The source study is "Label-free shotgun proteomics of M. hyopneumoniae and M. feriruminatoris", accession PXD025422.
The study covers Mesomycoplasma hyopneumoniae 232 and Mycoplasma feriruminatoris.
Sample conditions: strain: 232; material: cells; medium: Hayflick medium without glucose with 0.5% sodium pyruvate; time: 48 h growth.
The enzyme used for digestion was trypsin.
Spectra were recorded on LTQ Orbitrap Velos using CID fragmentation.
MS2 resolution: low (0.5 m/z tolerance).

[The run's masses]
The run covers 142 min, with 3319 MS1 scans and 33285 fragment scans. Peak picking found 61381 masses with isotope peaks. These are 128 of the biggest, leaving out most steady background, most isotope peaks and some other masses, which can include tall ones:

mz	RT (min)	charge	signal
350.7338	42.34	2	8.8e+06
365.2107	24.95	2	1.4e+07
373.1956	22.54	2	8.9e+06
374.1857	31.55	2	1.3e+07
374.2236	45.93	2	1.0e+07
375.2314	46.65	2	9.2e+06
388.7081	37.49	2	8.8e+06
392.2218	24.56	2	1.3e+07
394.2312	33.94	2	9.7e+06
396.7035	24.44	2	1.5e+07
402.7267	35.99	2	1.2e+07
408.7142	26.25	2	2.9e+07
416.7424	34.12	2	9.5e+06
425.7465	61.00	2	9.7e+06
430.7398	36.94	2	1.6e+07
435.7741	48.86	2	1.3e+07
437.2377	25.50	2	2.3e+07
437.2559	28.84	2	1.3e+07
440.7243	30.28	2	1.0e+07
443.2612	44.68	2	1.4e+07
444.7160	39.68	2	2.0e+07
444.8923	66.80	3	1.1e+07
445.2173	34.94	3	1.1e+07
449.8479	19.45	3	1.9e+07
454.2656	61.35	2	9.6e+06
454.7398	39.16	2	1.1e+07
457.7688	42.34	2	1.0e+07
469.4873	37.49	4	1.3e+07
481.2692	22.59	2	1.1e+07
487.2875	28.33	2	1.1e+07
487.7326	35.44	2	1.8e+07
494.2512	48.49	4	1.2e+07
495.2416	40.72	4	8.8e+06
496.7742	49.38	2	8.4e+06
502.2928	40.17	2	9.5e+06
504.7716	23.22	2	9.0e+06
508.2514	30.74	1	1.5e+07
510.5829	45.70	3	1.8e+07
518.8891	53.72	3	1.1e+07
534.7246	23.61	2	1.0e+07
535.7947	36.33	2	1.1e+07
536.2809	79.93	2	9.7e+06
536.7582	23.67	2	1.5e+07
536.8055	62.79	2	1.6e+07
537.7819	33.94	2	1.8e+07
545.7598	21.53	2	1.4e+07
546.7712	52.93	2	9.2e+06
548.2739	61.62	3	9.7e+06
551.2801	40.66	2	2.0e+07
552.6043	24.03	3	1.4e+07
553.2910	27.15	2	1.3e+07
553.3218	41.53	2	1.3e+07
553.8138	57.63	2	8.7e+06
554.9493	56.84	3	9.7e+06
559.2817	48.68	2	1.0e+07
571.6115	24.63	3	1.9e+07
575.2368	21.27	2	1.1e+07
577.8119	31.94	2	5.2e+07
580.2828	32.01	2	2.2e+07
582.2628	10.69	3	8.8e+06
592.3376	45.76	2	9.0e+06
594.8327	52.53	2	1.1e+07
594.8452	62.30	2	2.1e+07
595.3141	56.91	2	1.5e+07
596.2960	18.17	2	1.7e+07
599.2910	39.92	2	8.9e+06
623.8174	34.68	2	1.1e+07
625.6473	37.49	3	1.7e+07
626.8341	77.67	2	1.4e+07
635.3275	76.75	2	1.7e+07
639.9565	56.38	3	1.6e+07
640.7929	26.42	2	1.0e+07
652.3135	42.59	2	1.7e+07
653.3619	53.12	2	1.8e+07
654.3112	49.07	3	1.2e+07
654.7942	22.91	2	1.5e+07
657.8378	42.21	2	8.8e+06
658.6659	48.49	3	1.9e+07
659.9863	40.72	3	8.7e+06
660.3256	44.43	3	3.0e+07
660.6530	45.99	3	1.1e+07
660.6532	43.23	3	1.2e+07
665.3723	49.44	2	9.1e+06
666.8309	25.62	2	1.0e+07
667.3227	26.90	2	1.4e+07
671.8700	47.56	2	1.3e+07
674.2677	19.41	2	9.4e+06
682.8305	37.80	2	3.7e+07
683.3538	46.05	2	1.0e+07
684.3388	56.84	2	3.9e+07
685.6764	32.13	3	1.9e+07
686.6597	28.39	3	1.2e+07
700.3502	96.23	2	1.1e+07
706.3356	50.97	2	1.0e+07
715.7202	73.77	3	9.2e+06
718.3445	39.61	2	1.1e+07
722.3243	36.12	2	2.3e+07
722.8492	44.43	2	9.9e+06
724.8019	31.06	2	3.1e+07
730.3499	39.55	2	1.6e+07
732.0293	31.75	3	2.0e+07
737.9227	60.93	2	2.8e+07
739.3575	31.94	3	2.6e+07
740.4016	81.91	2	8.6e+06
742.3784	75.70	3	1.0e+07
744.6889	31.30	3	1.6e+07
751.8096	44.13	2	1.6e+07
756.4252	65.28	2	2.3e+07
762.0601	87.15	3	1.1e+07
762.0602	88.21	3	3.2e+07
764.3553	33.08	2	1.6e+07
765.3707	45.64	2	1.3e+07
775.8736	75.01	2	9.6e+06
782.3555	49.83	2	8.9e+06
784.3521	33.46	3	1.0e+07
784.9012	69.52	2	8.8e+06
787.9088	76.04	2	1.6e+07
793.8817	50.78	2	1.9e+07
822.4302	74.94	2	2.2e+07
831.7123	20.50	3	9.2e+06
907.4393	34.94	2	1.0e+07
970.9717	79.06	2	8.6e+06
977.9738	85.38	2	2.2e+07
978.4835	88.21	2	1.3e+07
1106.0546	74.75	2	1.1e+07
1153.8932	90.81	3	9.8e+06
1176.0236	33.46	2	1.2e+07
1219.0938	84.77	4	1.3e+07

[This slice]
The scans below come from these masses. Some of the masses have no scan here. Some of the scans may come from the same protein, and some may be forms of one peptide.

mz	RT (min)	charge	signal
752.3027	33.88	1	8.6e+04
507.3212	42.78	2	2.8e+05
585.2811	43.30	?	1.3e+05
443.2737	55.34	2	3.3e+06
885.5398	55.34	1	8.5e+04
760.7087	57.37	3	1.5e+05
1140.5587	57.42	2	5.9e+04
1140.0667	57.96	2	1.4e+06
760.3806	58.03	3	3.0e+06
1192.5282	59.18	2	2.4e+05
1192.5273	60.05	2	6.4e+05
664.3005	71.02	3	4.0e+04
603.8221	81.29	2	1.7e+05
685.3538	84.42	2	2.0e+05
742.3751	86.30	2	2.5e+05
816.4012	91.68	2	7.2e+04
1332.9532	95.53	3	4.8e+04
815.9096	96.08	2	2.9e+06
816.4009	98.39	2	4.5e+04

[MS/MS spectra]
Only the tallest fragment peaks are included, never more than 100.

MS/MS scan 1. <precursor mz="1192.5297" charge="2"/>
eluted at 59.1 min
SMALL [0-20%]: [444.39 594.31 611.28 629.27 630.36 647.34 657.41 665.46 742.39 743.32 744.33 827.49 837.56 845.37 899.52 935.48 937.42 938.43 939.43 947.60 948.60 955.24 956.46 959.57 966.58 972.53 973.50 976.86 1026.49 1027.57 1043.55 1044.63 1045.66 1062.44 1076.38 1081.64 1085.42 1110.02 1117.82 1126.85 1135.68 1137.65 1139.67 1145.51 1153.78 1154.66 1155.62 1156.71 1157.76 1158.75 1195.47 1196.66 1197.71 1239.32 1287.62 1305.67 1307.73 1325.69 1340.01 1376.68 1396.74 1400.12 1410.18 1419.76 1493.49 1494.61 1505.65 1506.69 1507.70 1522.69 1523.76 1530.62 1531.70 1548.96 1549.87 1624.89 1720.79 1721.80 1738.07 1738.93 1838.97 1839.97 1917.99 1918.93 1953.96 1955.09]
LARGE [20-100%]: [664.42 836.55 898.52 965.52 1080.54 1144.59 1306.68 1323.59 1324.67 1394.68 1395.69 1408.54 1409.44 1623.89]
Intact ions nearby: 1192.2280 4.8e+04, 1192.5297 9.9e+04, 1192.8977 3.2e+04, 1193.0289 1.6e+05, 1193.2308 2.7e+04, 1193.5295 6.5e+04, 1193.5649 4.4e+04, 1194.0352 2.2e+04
What each peak is: 444.39 y4, 629.27 b6-H2O, 630.36 b6-NH3, 664.42 y6, 665.46 y6 13C, 743.32 b7-H2O, 836.55 y8, 837.56 y8 13C, 845.37 b8-NH3, 947.60 y9-H2O, 948.60 y9-H2O 13C, 965.52 y9, 966.58 y9 13C, 972.53 b9-H2O, 973.50 b9-NH3, 1043.55 b10-H2O, 1062.44 y10-H2O, 1080.54 y10, 1081.64 y10 13C, 1135.68 y21++, 1287.62 b12-NH3, 1305.67 y12-H2O, 1306.68 y12-NH3, 1307.73 y12-NH3 13C, 1323.59 y12, 1324.67 y12 13C, 1376.68 y13-H2O, 1394.68 y13, 1395.69 y13 13C, 1505.65 y14-NH3, 1506.69 y14-NH3 13C, 1522.69 y14, 1523.76 y14 13C, 1530.62 b14-H2O, 1623.89 y15, 1624.89 y15 13C, 1720.79 y16-NH3 or b16, 1838.97 y17, 1839.97 y17 13C
Peptide matches:
- NTTN(deam)NTNTQAQDDEGDGYLALK (confidence 0.50)
- NTTNNTN(deam)TQAQDDEGDGYLALK (confidence 0.20)
- NTTNN(deam)TNTQAQDDEGDGYLALK (confidence 0.15)
- N(deam)TTNNTNTQAQDDEGDGYLALK (confidence 0.05)
Same sequence; the site is what is uncertain.
Source protein: PB1 domain-containing protein (mhp683, Q5ZZM4, Mesomycoplasma hyopneumoniae)

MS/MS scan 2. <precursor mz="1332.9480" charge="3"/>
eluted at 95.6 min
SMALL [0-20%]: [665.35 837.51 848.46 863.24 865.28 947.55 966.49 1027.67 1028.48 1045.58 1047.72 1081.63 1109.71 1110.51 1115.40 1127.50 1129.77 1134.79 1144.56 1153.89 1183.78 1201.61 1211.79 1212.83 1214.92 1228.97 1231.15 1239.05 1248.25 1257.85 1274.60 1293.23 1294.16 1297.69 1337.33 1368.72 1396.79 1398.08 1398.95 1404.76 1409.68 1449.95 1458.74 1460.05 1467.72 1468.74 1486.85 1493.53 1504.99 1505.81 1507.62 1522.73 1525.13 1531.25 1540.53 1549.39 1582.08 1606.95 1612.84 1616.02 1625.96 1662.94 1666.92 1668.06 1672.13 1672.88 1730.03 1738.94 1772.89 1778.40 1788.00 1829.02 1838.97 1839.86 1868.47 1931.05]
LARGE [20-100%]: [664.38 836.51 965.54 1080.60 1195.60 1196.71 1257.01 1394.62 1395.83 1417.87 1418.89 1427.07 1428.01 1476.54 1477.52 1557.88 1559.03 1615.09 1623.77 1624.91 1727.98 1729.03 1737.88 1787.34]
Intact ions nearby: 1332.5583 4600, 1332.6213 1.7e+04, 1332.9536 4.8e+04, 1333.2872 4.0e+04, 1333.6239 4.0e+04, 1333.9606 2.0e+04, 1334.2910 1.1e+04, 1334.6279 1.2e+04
What each peak is: 664.38 y6, 665.35 y6 13C, 836.51 y8, 837.51 y8 13C, 947.55 y9-H2O, 965.54 y9, 966.49 y9 13C, 1028.48 b8-NH3, 1045.58 b8, 1080.60 y10, 1081.63 y10 13C, 1127.50 b9-NH3, 1144.56 b9, 1195.60 y11, 1196.71 y11 13C, 1201.61 b10, 1257.01 y23++, 1394.62 y13, 1398.95 y26++, 1427.07 y27++, 1467.72 b13-NH3 or y28-H2O++, 1476.54 y28++, 1522.73 y14, 1612.84 b14, 1615.09 y30++, 1623.77 y15, 1624.91 y15 13C, 1672.13 y31++, 1729.03 y32++, 1737.88 y16, 1738.94 y16 13C, 1829.02 b16, 1838.97 y17, 1839.86 y17 13C, 1868.47 y34++
Peptide matches:
- FNYDDLNYVGGLLKN(deam)TTN(deam)NTNTQAQDDEGDGYLALK (confidence 0.20)
- FNYDDLNYVGGLLKN(deam)TTNNTN(deam)TQAQDDEGDGYLALK (confidence 0.20)
- FNYDDLNYVGGLLKN(deam)TTNN(deam)TNTQAQDDEGDGYLALK (confidence 0.20)
- FNYDDLNYVGGLLKNTTN(deam)NTN(deam)TQAQDDEGDGYLALK (confidence 0.10)
- none of these (confidence 0.30)
Same sequence; the site is what is uncertain.
Source protein: PB1 domain-containing protein (mhp683, Q5ZZM4, Mesomycoplasma hyopneumoniae), if the peptide is right

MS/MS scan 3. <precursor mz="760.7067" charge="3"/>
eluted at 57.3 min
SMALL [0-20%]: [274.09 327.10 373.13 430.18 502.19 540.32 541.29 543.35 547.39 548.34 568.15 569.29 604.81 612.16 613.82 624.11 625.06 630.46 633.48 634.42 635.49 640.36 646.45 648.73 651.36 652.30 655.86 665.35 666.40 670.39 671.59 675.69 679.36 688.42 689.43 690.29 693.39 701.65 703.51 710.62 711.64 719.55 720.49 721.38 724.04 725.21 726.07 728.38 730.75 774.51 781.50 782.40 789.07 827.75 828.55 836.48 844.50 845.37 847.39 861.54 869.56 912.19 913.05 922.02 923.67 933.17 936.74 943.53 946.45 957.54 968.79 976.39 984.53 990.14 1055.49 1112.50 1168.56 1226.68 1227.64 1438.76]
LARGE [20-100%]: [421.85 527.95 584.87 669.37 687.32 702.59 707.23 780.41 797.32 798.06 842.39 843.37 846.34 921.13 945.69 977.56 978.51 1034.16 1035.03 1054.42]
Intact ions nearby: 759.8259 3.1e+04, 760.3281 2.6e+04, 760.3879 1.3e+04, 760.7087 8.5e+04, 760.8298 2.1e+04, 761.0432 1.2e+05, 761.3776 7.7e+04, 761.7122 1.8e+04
What each peak is: 274.09 y2, 421.85 y7++, 502.19 y4, 527.95 y9++, 584.87 y10++, 612.16 y5-H2O, 613.82 b12++, 630.46 y5, 648.73 y11++, 669.37 b7-H2O, 687.32 b7, 688.42 b7 13C, 774.51 b8, 797.32 y14++, 842.39 y7, 843.37 y7 13C, 861.54 y15++, 945.69 y17++, 957.54 y8, 984.53 b10, 1054.42 y9, 1055.49 y9 13C, 1112.50 b11, 1168.56 y10, 1226.68 b12, 1227.64 b12 13C, 1438.76 b14
Peptide matches:
- TTTSPAQSPIQNPDPN(deam)QIDVR (confidence 0.95)
Source protein: PB1 domain-containing protein (mhp683, Q5ZZM4, Mesomycoplasma hyopneumoniae)

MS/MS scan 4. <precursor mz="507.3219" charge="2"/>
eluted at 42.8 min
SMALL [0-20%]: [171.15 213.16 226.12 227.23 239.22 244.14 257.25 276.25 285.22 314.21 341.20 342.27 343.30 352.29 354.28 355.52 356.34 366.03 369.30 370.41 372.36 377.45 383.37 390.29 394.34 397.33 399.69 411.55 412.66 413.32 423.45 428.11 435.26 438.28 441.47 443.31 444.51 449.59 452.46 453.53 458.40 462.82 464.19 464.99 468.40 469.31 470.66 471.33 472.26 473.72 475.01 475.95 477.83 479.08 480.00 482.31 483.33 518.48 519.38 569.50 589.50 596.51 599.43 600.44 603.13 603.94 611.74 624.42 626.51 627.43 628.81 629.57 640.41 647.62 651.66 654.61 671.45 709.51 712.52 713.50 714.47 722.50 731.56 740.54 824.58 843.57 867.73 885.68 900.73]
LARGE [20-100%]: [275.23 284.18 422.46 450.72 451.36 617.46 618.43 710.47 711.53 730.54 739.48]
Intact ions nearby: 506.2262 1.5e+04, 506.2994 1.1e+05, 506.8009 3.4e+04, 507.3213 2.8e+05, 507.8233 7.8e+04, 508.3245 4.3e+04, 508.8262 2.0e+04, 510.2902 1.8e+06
What each peak is: 171.15 b2, 257.25 y2-H2O, 275.23 y2, 284.18 b3, 372.36 y3-H2O, 390.29 y3, 397.33 b4, 422.46 y7++, 450.72 y8++, 468.40 a5, 518.48 y4, 519.38 y4 13C, 599.43 y5-H2O, 617.46 y5, 618.43 y5 13C, 624.42 b6, 722.50 b7-NH3, 730.54 y6, 731.56 y6 13C, 739.48 b7, 740.54 b7 13C, 843.57 y7, 867.73 b8, 900.73 y8
Peptide matches:
- LGLLVQDKK (confidence 0.99)
Source protein: PB1 domain-containing protein (mhp683, Q5ZZM4, Mesomycoplasma hyopneumoniae)

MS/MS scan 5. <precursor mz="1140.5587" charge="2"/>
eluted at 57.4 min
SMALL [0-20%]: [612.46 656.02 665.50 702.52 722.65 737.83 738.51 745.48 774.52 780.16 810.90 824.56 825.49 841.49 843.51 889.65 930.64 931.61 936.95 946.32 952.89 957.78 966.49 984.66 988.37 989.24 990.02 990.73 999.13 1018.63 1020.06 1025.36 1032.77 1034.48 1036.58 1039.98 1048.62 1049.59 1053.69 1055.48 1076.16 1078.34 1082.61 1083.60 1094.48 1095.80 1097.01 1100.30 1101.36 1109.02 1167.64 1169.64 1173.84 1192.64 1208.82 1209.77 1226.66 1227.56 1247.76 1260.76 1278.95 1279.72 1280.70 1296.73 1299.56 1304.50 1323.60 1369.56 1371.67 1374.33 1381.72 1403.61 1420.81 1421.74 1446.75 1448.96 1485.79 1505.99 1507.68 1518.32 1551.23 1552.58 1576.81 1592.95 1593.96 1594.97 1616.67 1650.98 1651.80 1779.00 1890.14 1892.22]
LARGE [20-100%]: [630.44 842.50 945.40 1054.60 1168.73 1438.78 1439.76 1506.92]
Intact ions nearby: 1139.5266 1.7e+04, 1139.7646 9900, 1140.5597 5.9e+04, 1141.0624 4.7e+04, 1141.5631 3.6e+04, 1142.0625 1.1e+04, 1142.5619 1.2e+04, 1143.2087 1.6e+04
The same neutral mass as scan 3, at another charge and at about the same time. Recurring here: scan 3's b10, b12, b14, y5, y7, y9, y10 and y17++.
What each peak is: 612.46 y5-H2O, 630.44 y5, 745.48 y6, 774.52 b8, 824.56 y7-H2O, 842.50 y7, 945.40 y17++, 966.49 b10-H2O, 984.66 b10, 1036.58 y9-H2O, 1054.60 y9, 1055.48 y9 13C, 1094.48 b11-H2O, 1168.73 y10, 1169.64 y10 13C, 1209.77 b12-NH3, 1226.66 b12, 1227.56 b12 13C, 1279.72 y11-NH3, 1280.70 y11-NH3 13C, 1296.73 y11, 1420.81 b14-H2O, 1421.74 b14-NH3, 1438.78 b14, 1439.76 b14 13C, 1506.92 y13, 1576.81 y14-NH3, 1593.96 y14, 1594.97 y14 13C, 1650.98 b16, 1651.80 b16 13C, 1779.00 b17
Peptide matches:
- TTTSPAQSPIQNPDPN(deam)QIDVR (confidence 0.95)
Source protein: PB1 domain-containing protein (mhp683, Q5ZZM4, Mesomycoplasma hyopneumoniae)

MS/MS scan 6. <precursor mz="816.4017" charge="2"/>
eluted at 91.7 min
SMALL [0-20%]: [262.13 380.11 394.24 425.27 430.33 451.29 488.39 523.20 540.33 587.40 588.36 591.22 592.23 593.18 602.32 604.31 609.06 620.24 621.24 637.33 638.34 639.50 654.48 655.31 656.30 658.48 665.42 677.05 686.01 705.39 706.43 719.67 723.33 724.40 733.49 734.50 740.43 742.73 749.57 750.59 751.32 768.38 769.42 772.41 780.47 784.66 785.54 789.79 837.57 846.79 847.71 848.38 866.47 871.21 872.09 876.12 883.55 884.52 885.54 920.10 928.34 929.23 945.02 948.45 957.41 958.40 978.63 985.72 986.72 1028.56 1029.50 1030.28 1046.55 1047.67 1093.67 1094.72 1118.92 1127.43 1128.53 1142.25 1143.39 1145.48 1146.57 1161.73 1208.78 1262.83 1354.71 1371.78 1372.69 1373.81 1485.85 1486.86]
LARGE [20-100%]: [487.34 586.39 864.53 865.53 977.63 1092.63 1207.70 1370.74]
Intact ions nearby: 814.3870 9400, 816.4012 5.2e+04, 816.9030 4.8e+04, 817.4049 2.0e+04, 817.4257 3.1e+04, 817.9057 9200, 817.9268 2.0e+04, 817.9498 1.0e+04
What each peak is: 262.13 b2, 425.27 b3, 430.33 y4, 487.34 y5, 488.39 y5 13C, 523.20 b4-NH3, 540.33 b4, 586.39 y6, 587.40 y6 13C, 637.33 b5-H2O, 638.34 b5-NH3, 639.50 b5-NH3 13C, 655.31 b5, 656.30 b5 13C, 740.43 a6, 749.57 y7, 751.32 b6-NH3, 768.38 b6, 769.42 b6 13C, 864.53 y8, 865.53 y8 13C, 977.63 y9, 978.63 y9 13C, 1029.50 b8-NH3, 1046.55 b8, 1092.63 y10, 1093.67 y10 13C, 1127.43 b9-H2O, 1128.53 b9-NH3, 1145.48 b9, 1146.57 b9 13C, 1207.70 y11, 1208.78 y11 13C, 1354.71 b12-H2O, 1370.74 y12, 1371.78 y12 13C, 1372.69 b12, 1373.81 b12 13C, 1485.85 b13, 1486.86 b13 13C
Peptide matches:
- FNYDDLN(deam)YVGGLLK (confidence 0.99)
Source protein: PB1 domain-containing protein (mhp683, Q5ZZM4, Mesomycoplasma hyopneumoniae)

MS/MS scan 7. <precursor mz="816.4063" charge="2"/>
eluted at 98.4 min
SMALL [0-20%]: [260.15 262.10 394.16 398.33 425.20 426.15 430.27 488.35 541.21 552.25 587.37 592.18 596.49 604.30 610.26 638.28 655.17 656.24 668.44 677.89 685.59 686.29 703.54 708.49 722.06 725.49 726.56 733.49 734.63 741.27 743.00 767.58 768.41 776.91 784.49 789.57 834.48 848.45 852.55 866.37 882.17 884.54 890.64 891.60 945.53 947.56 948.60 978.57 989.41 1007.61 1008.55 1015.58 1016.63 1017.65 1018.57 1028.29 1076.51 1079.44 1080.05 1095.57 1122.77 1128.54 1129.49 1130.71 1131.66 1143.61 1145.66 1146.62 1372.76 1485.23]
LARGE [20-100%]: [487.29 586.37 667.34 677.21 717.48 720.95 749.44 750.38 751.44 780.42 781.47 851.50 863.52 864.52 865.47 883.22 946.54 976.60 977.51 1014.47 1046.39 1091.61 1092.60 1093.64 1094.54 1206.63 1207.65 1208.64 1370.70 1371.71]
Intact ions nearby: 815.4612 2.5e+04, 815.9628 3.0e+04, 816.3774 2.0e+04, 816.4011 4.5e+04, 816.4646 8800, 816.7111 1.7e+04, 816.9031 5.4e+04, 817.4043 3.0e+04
The same precursor as scan 6, but 7 min later. Recurring here: that scan's y5, y6, y7, y8, y9, y10, y11 and y12.
What each peak is: 260.15 y2, 262.10 b2, 425.20 b3, 430.27 y4, 487.29 y5, 488.35 y5 13C, 586.37 y6, 587.37 y6 13C, 604.30 y11++, 638.28 b5-NH3, 655.17 b5, 743.00 y13++, 749.44 y7, 750.38 y7 13C, 768.41 b6, 864.52 y8, 865.47 y8 13C, 977.51 y9, 978.57 y9 13C, 1046.39 b8, 1092.60 y10, 1093.64 y10 13C, 1207.65 y11, 1208.64 y11 13C, 1370.70 y12, 1371.71 y12 13C
Peptide matches:
- FNYDDLN(deam)YVGGLLK (confidence 0.98)
Source protein: PB1 domain-containing protein (mhp683, Q5ZZM4, Mesomycoplasma hyopneumoniae)

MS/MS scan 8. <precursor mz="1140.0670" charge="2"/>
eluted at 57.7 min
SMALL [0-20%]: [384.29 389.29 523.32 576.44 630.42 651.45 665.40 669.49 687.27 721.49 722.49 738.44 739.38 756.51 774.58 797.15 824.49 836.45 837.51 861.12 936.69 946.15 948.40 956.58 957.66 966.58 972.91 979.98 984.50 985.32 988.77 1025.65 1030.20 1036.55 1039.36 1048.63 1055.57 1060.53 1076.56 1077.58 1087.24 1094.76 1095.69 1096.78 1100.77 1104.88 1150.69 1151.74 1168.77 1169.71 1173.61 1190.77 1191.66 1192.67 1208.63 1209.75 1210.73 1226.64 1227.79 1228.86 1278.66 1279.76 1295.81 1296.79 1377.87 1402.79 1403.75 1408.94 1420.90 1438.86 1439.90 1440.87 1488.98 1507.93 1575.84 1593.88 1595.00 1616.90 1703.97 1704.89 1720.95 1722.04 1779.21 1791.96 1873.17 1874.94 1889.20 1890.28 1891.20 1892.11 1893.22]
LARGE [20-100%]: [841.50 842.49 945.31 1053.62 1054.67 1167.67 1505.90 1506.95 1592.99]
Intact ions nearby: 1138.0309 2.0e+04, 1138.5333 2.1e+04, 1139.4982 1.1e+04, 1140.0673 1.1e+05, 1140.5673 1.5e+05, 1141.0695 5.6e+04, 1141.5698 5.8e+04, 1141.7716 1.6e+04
Compared with scan 3, this peptide measures about 0.98 Da lighter. Shared peaks include that scan's b8, b10, b12, b14, y5, y15++ and y17++.
What each peak is: 389.29 y3, 630.42 y5, 669.49 b7-H2O, 756.51 b8-H2O, 774.58 b8, 824.49 y7-NH3, 841.50 y7, 842.49 y7 13C, 861.12 y15++, 945.31 y17++, 956.58 y8, 957.66 y8 13C, 966.58 b10-H2O, 984.50 b10, 985.32 b10 13C, 1036.55 y9-NH3, 1053.62 y9, 1054.67 y9 13C, 1094.76 b11-H2O, 1150.69 y10-NH3, 1151.74 y10-NH3 13C, 1167.67 y10, 1168.77 y10 13C, 1208.63 b12-H2O, 1209.75 b12-NH3, 1210.73 b12-NH3 13C, 1226.64 b12, 1227.79 b12 13C, 1278.66 y11-NH3, 1279.76 y11-NH3 13C, 1295.81 y11, 1296.79 y11 13C, 1408.94 y12, 1438.86 b14, 1439.90 b14 13C, 1505.90 y13, 1506.95 y13 13C, 1575.84 y14-NH3, 1592.99 y14, 1593.88 y14 13C, 1703.97 y15-NH3, 1704.89 y15-NH3 13C, 1720.95 y15, 1722.04 y15 13C, 1791.96 y16
Peptide matches:
- TTTSPAQSPIQNPDPNQIDVR (confidence 0.99)
Source protein: PB1 domain-containing protein (mhp683, Q5ZZM4, Mesomycoplasma hyopneumoniae)

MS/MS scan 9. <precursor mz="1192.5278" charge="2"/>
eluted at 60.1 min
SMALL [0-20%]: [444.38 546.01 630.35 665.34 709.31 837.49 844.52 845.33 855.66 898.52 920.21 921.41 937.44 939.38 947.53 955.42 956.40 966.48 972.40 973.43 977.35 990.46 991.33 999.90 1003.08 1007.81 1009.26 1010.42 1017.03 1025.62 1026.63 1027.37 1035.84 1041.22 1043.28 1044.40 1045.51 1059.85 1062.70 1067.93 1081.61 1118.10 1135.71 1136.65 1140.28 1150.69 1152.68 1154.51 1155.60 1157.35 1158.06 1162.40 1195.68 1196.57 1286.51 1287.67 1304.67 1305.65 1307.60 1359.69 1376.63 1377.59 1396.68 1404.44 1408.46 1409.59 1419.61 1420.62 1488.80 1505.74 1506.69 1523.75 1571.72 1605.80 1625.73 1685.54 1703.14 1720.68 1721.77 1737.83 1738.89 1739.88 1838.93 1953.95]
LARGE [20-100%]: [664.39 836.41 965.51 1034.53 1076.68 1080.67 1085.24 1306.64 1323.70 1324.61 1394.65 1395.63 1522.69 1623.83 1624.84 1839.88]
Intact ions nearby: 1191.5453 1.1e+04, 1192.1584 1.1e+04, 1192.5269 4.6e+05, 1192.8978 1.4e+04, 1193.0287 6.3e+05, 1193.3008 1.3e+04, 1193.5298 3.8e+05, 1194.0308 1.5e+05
What each peak is: 444.38 y4, 630.35 b6-NH3, 664.39 y6, 665.34 y6 13C, 836.41 y8, 837.49 y8 13C, 920.21 y17++, 947.53 y9-H2O, 965.51 y9, 966.48 y9 13C, 972.40 b9-H2O, 973.43 b9-NH3, 990.46 b9, 1025.62 y19-H2O++, 1034.53 y19++, 1044.40 b10-NH3, 1045.51 b10-NH3 13C, 1080.67 y10, 1081.61 y10 13C, 1085.24 y20++, 1135.71 y21++, 1195.68 y11, 1286.51 b12-H2O, 1304.67 b12, 1305.65 y12-H2O, 1306.64 y12-NH3, 1307.60 y12-NH3 13C, 1323.70 y12, 1324.61 y12 13C, 1376.63 y13-H2O, 1377.59 y13-NH3, 1394.65 y13, 1395.63 y13 13C, 1419.61 b13, 1420.62 b13 13C, 1505.74 y14-NH3, 1506.69 y14-NH3 13C, 1522.69 y14, 1523.75 y14 13C, 1605.80 y15-H2O, 1623.83 y15, 1624.84 y15 13C, 1720.68 b16, 1721.77 b16 13C, 1737.83 y16, 1738.89 y16 13C, 1838.93 y17, 1839.88 y17 13C, 1953.95 y18
Peptide matches:
- NTTNN(deam)TNTQAQDDEGDGYLALK (confidence 0.45)
- NTTNNTN(deam)TQAQDDEGDGYLALK (confidence 0.35)
- NTTN(deam)NTNTQAQDDEGDGYLALK (confidence 0.15)
Same sequence; the site is what is uncertain.
Source protein: PB1 domain-containing protein (mhp683, Q5ZZM4, Mesomycoplasma hyopneumoniae)

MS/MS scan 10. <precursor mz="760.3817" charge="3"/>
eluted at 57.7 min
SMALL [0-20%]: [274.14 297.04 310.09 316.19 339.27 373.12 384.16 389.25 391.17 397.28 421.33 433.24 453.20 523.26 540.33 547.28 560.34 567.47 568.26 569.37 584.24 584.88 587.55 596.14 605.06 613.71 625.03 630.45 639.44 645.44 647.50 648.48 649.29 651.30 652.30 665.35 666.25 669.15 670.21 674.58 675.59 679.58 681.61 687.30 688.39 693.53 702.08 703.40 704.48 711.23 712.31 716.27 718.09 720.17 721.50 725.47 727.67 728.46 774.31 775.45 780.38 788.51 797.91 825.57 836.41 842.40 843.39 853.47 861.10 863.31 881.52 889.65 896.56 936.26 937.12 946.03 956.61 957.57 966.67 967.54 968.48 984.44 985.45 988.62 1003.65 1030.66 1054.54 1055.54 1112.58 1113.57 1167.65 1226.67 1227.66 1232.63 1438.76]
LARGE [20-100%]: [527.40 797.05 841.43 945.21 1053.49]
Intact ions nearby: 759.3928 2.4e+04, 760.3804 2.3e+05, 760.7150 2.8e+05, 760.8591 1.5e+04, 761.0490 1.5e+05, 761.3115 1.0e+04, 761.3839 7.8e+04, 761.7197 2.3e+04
Same neutral mass as scan 8, in a different charge state and at about the same time. The peaks in common include that scan's b10, b12, b14, y3, y7, y9, y10 and y17++.
What each peak is: 274.14 y2, 389.25 y3, 391.17 b4, 421.33 y7++, 527.40 y9++, 584.24 y10++, 648.48 y11++, 687.30 b7, 688.39 b7 13C, 774.31 b8, 775.45 b8 13C, 797.05 y14++, 841.43 y7, 842.40 y7 13C, 896.56 y16++, 945.21 y17++, 984.44 b10, 985.45 b10 13C, 988.62 y18++, 1053.49 y9, 1054.54 y9 13C, 1112.58 b11, 1113.57 b11 13C, 1167.65 y10, 1226.67 b12, 1227.66 b12 13C, 1438.76 b14
Peptide matches:
- TTTSPAQSPIQNPDPNQIDVR (confidence 0.99)
Source protein: PB1 domain-containing protein (mhp683, Q5ZZM4, Mesomycoplasma hyopneumoniae)

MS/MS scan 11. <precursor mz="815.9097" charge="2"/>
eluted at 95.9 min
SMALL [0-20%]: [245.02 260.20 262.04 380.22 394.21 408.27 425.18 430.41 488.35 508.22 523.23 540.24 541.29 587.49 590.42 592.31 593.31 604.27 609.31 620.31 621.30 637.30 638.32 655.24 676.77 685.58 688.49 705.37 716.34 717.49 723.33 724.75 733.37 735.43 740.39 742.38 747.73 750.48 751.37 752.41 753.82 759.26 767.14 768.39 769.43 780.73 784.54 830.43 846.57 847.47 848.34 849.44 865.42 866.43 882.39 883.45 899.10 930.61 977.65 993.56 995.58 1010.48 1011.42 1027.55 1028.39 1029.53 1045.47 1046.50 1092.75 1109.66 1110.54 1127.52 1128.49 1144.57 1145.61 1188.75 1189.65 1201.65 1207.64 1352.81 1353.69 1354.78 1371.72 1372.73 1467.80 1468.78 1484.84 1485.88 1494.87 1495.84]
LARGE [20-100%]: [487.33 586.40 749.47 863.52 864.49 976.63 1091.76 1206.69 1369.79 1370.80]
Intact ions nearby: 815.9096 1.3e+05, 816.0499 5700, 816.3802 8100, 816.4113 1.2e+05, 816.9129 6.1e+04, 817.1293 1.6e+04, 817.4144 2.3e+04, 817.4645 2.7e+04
Against scan 6, this peptide measures about 0.98 Da lighter. The peaks in common include scan 6's b3, b4, b5, b6, y4, y5, y6 and y7.
What each peak is: 260.20 y2, 262.04 b2, 408.27 b3-NH3, 425.18 b3, 430.41 y4, 487.33 y5, 488.35 y5 13C, 523.23 b4-NH3, 540.24 b4, 586.40 y6, 587.49 y6 13C, 637.30 b5-H2O, 638.32 b5-NH3, 655.24 b5, 685.58 y12++, 740.39 a6, 742.38 y13++, 749.47 y7, 750.48 y7 13C, 768.39 b6, 769.43 b6 13C, 846.57 y8-NH3, 847.47 y8-NH3 13C, 863.52 y8, 864.49 y8 13C, 882.39 b7, 883.45 b7 13C, 976.63 y9, 977.65 y9 13C, 1027.55 b8-H2O, 1028.39 b8-NH3, 1029.53 b8-NH3 13C, 1045.47 b8, 1046.50 b8 13C, 1091.76 y10, 1092.75 y10 13C, 1127.52 b9-NH3, 1128.49 b9-NH3 13C, 1144.57 b9, 1145.61 b9 13C, 1188.75 y11-H2O, 1189.65 y11-NH3, 1201.65 b10, 1206.69 y11, 1207.64 y11 13C, 1369.79 y12, 1370.80 y12 13C, 1467.80 b13-NH3, 1468.78 b13-NH3 13C, 1484.84 b13, 1485.88 b13 13C
Peptide matches:
- FNYDDLNYVGGLLK (confidence 0.99)
Source protein: PB1 domain-containing protein (mhp683, Q5ZZM4, Mesomycoplasma hyopneumoniae)

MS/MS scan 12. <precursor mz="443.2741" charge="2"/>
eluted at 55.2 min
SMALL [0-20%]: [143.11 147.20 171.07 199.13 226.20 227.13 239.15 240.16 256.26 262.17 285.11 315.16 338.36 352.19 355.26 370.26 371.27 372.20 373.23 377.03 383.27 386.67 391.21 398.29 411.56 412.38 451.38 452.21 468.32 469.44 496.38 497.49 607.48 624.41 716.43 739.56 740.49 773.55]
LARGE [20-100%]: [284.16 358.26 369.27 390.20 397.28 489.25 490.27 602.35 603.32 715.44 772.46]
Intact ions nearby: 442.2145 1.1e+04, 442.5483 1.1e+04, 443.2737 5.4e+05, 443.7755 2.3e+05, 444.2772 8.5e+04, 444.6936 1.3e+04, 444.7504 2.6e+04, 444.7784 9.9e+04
Relative to scan 4, the neutral mass is about 128.10 Da lighter. The peaks in common include scan 4's b2, b3, b4, b6 and b7. Moved by the same mass: scan 4's y3 to 262.17 (y2 here), y4 to 390.20 (y3 here), y5 to 489.25 (y4 here), y6 to 602.35 (y5 here), y7 to 715.44 (y6 here).
What each peak is: 171.07 b2, 262.17 y2, 284.16 b3, 358.26 y6++, 369.27 a4, 372.20 y3-H2O, 386.67 y7++, 390.20 y3, 391.21 y3 13C, 397.28 b4, 398.29 b4 13C, 468.32 a5, 489.25 y4, 490.27 y4 13C, 496.38 b5, 497.49 b5 13C, 602.35 y5, 603.32 y5 13C, 624.41 b6, 715.44 y6, 716.43 y6 13C, 739.56 b7, 772.46 y7, 773.55 y7 13C
Peptide matches:
- LGLLVQDK (confidence 0.99)
Source protein: PB1 domain-containing protein (mhp683, Q5ZZM4, Mesomycoplasma hyopneumoniae)

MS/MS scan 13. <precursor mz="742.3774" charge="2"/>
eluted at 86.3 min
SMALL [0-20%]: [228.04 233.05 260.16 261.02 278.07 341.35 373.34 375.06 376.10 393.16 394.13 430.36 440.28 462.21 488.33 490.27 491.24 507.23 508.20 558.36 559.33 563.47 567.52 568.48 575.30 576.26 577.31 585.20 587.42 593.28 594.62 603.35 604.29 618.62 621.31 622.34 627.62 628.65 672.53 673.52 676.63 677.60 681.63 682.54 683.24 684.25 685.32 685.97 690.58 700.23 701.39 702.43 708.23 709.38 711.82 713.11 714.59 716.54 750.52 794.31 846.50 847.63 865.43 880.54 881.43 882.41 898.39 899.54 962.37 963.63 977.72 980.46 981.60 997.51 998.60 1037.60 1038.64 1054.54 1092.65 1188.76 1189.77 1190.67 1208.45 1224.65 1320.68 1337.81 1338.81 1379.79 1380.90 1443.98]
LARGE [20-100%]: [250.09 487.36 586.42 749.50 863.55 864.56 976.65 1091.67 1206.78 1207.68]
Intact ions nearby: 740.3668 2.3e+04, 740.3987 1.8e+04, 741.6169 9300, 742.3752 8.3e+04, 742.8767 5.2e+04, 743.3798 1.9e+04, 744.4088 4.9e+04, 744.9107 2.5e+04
Compared with scan 11, this peptide measures about 147.06 Da lighter. Recurring here: that scan's y5, y6, y7, y8, y9, y10, y11 and y12++. Shifted by that mass: that scan's b3 to 278.07 (b2 here), b4 to 393.16 (b3 here), b5 to 508.20 (b4 here), b6 to 621.31 (b5 here), b8 to 898.39 (b7 here).
What each peak is: 250.09 a2, 278.07 b2, 373.34 y3, 376.10 b3-NH3, 393.16 b3, 430.36 y4, 487.36 y5, 488.33 y5 13C, 490.27 b4-H2O, 508.20 b4, 568.48 y6-H2O, 586.42 y6, 587.42 y6 13C, 593.28 a5, 603.35 b5-H2O, 604.29 b5-NH3, 621.31 b5, 622.34 b5 13C, 685.32 y12++, 749.50 y7, 750.52 y7 13C, 846.50 y8-NH3, 847.63 y8-NH3 13C, 863.55 y8, 864.56 y8 13C, 881.43 b7-NH3, 882.41 b7-NH3 13C, 898.39 b7, 899.54 b7 13C, 976.65 y9, 977.72 y9 13C, 980.46 b8-NH3, 981.60 b8-NH3 13C, 997.51 b8, 998.60 b8 13C, 1054.54 b9, 1091.67 y10, 1092.65 y10 13C, 1188.76 y11-H2O, 1206.78 y11, 1207.68 y11 13C, 1224.65 b11, 1320.68 b12-NH3, 1337.81 b12, 1338.81 b12 13C
Peptide matches:
- NYDDLNYVGGLLK (confidence 0.99)
Source protein: PB1 domain-containing protein (mhp683, Q5ZZM4, Mesomycoplasma hyopneumoniae)

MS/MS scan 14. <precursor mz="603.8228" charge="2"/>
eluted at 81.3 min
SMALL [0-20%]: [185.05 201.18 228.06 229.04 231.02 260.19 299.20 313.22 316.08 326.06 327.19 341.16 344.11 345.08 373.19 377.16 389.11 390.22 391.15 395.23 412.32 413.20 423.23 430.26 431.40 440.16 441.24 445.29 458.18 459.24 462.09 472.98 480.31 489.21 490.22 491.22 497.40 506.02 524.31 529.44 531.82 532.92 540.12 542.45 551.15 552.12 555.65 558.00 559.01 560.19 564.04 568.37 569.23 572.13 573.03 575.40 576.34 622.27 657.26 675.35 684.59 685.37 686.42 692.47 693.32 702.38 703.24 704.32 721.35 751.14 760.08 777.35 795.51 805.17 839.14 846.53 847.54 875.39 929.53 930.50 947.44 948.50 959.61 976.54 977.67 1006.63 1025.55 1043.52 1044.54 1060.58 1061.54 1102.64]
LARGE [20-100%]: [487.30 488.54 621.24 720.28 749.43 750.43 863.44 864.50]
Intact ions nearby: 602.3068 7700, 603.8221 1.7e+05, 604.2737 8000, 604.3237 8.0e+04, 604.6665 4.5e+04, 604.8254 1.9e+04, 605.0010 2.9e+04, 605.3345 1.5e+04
Relative to scan 13, the neutral mass is about 277.11 Da lighter. Shared peaks include scan 13's y3, y4, y5, y7, y8 and y9. Moved by the same mass: scan 13's b4 to 231.02 (b2 here), b5 to 344.11 (b3 here), b7 to 621.24 (b5 here), b8 to 720.28 (b6 here), b9 to 777.35 (b7 here).
What each peak is: 231.02 b2, 260.19 y2, 316.08 a3, 326.06 b3-H2O, 344.11 b3, 373.19 y3, 430.26 y4, 431.40 y4 13C, 440.16 b4-H2O, 458.18 b4, 459.24 b4 13C, 487.30 y5, 489.21 y9++, 621.24 b5, 622.27 b5 13C, 702.38 b6-H2O, 703.24 b6-NH3, 704.32 b6-NH3 13C, 720.28 b6, 721.35 b6 13C, 749.43 y7, 750.43 y7 13C, 777.35 b7, 846.53 y8-NH3, 847.54 y8-NH3 13C, 863.44 y8, 864.50 y8 13C, 930.50 b9-NH3, 947.44 b9, 948.50 b9 13C, 976.54 y9, 977.67 y9 13C, 1043.52 b10-NH3, 1044.54 b10-NH3 13C, 1060.58 b10, 1061.54 b10 13C
Peptide matches:
- DDLNYVGGLLK (confidence 0.99)
Source protein: PB1 domain-containing protein (mhp683, Q5ZZM4, Mesomycoplasma hyopneumoniae)

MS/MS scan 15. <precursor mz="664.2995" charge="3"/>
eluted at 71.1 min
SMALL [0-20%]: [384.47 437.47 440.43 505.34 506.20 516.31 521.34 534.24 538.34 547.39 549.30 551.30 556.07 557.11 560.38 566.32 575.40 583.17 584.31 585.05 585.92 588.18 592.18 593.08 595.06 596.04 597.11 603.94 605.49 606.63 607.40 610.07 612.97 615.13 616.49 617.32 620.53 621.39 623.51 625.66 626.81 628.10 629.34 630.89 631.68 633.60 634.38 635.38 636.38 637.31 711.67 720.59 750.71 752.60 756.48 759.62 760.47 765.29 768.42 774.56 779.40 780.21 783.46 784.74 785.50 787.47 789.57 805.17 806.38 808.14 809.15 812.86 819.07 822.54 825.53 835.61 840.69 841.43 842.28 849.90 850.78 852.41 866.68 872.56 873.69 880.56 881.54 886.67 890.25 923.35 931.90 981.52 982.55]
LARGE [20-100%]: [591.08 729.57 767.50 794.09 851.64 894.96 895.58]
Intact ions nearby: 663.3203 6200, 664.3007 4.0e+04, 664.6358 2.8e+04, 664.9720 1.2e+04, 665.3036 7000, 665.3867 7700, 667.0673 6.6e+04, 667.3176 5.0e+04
What each peak is: 505.34 y5, 534.24 b5, 616.49 y11++, 635.38 y6-NH3, 729.57 y13++, 767.50 y7, 768.42 y7 13C, 794.09 y14++, 851.64 y15++, 872.56 b16++, 880.56 y8, 881.54 y8 13C, 894.96 y16++, 981.52 y9, 982.55 y9 13C
Peptide matches:
- DSSDEPEHITIDFAEGTK (confidence 0.99)
Source protein: PB1 domain-containing protein (mhp683, Q5ZZM4, Mesomycoplasma hyopneumoniae)

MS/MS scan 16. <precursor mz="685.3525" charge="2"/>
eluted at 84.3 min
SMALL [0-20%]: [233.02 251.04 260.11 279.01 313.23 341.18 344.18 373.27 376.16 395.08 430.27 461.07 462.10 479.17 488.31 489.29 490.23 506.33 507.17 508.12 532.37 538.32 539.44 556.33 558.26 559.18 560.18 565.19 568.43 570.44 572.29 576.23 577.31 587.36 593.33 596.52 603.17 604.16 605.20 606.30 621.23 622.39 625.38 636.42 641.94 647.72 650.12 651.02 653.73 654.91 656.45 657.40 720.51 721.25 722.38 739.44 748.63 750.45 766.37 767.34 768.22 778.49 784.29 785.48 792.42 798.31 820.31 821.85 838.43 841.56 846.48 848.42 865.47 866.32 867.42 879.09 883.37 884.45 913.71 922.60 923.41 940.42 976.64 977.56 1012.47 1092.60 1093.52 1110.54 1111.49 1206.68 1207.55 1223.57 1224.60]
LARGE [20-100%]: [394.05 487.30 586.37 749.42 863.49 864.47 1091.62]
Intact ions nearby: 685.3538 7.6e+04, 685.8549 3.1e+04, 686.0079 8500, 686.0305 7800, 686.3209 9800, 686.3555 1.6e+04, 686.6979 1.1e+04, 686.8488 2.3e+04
Relative to scan 13, the neutral mass is about 114.05 Da lighter. Recurring here: scan 13's y4, y5, y6, y7, y8, y9, y10 and y11. Shifted by that mass: that scan's b3 to 279.01 (b2 here), b4 to 394.05 (b3 here), b5 to 507.17 (b4 here), b7 to 784.29 (b6 here), b8 to 883.37 (b7 here).
What each peak is: 251.04 a2, 260.11 y2, 279.01 b2, 373.27 y3, 376.16 b3-H2O, 394.05 b3, 395.08 b3 13C, 430.27 y4, 479.17 a4, 487.30 y5, 488.31 y5 13C, 507.17 b4, 586.37 y6, 587.36 y6 13C, 593.33 a5, 603.17 b5-H2O, 604.16 b5-NH3, 605.20 b5-NH3 13C, 621.23 b5, 622.39 b5 13C, 749.42 y7, 750.45 y7 13C, 766.37 b6-H2O, 767.34 b6-NH3, 768.22 b6-NH3 13C, 784.29 b6, 785.48 b6 13C, 846.48 y8-NH3, 863.49 y8, 864.47 y8 13C, 866.32 b7-NH3, 867.42 b7-NH3 13C, 883.37 b7, 884.45 b7 13C, 940.42 b8, 976.64 y9, 977.56 y9 13C, 1091.62 y10, 1092.60 y10 13C, 1110.54 b10, 1111.49 b10 13C, 1206.68 y11, 1207.55 y11 13C, 1223.57 b11, 1224.60 b11 13C
Peptide matches:
- YDDLNYVGGLLK (confidence 0.99)
Source protein: PB1 domain-containing protein (mhp683, Q5ZZM4, Mesomycoplasma hyopneumoniae)

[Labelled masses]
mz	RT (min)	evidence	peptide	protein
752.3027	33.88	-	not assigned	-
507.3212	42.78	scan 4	LGLLVQDKK	mhp683
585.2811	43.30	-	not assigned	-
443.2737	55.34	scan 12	LGLLVQDK	mhp683
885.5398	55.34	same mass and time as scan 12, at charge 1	LGLLVQDK	mhp683
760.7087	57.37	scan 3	TTTSPAQSPIQNPDPN(deam)QIDVR	mhp683
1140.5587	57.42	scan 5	TTTSPAQSPIQNPDPN(deam)QIDVR	mhp683
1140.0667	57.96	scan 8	TTTSPAQSPIQNPDPNQIDVR	mhp683
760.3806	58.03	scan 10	TTTSPAQSPIQNPDPNQIDVR	mhp683
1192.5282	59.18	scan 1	NTTN(deam)NTNTQAQDDEGDGYLALK (site uncertain)	mhp683
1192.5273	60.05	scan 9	NTTNN(deam)TNTQAQDDEGDGYLALK (site uncertain)	mhp683
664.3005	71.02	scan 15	DSSDEPEHITIDFAEGTK	mhp683
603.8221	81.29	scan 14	DDLNYVGGLLK	mhp683
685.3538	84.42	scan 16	YDDLNYVGGLLK	mhp683
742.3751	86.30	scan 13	NYDDLNYVGGLLK	mhp683
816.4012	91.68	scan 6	FNYDDLN(deam)YVGGLLK	mhp683
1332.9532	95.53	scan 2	FNYDDLNYVGGLLKN(deam)TTN(deam)NTNTQAQDDEGDGYLALK (only a guess)	mhp683, if the peptide is right
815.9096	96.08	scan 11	FNYDDLNYVGGLLK	mhp683
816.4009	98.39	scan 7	FNYDDLN(deam)YVGGLLK	mhp683

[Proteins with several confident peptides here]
- Scans 1, 3, 4, 5, 6, 7, 8, 9, 10, 11, 12, 13, 14, 15 and 16: 9 peptides of PB1 domain-containing protein (mhp683, Q5ZZM4, Mesomycoplasma hyopneumoniae). These scans cover residues 1068-1097 and 1106-1159 of its 1194 residues. Scan 2 may belong here too.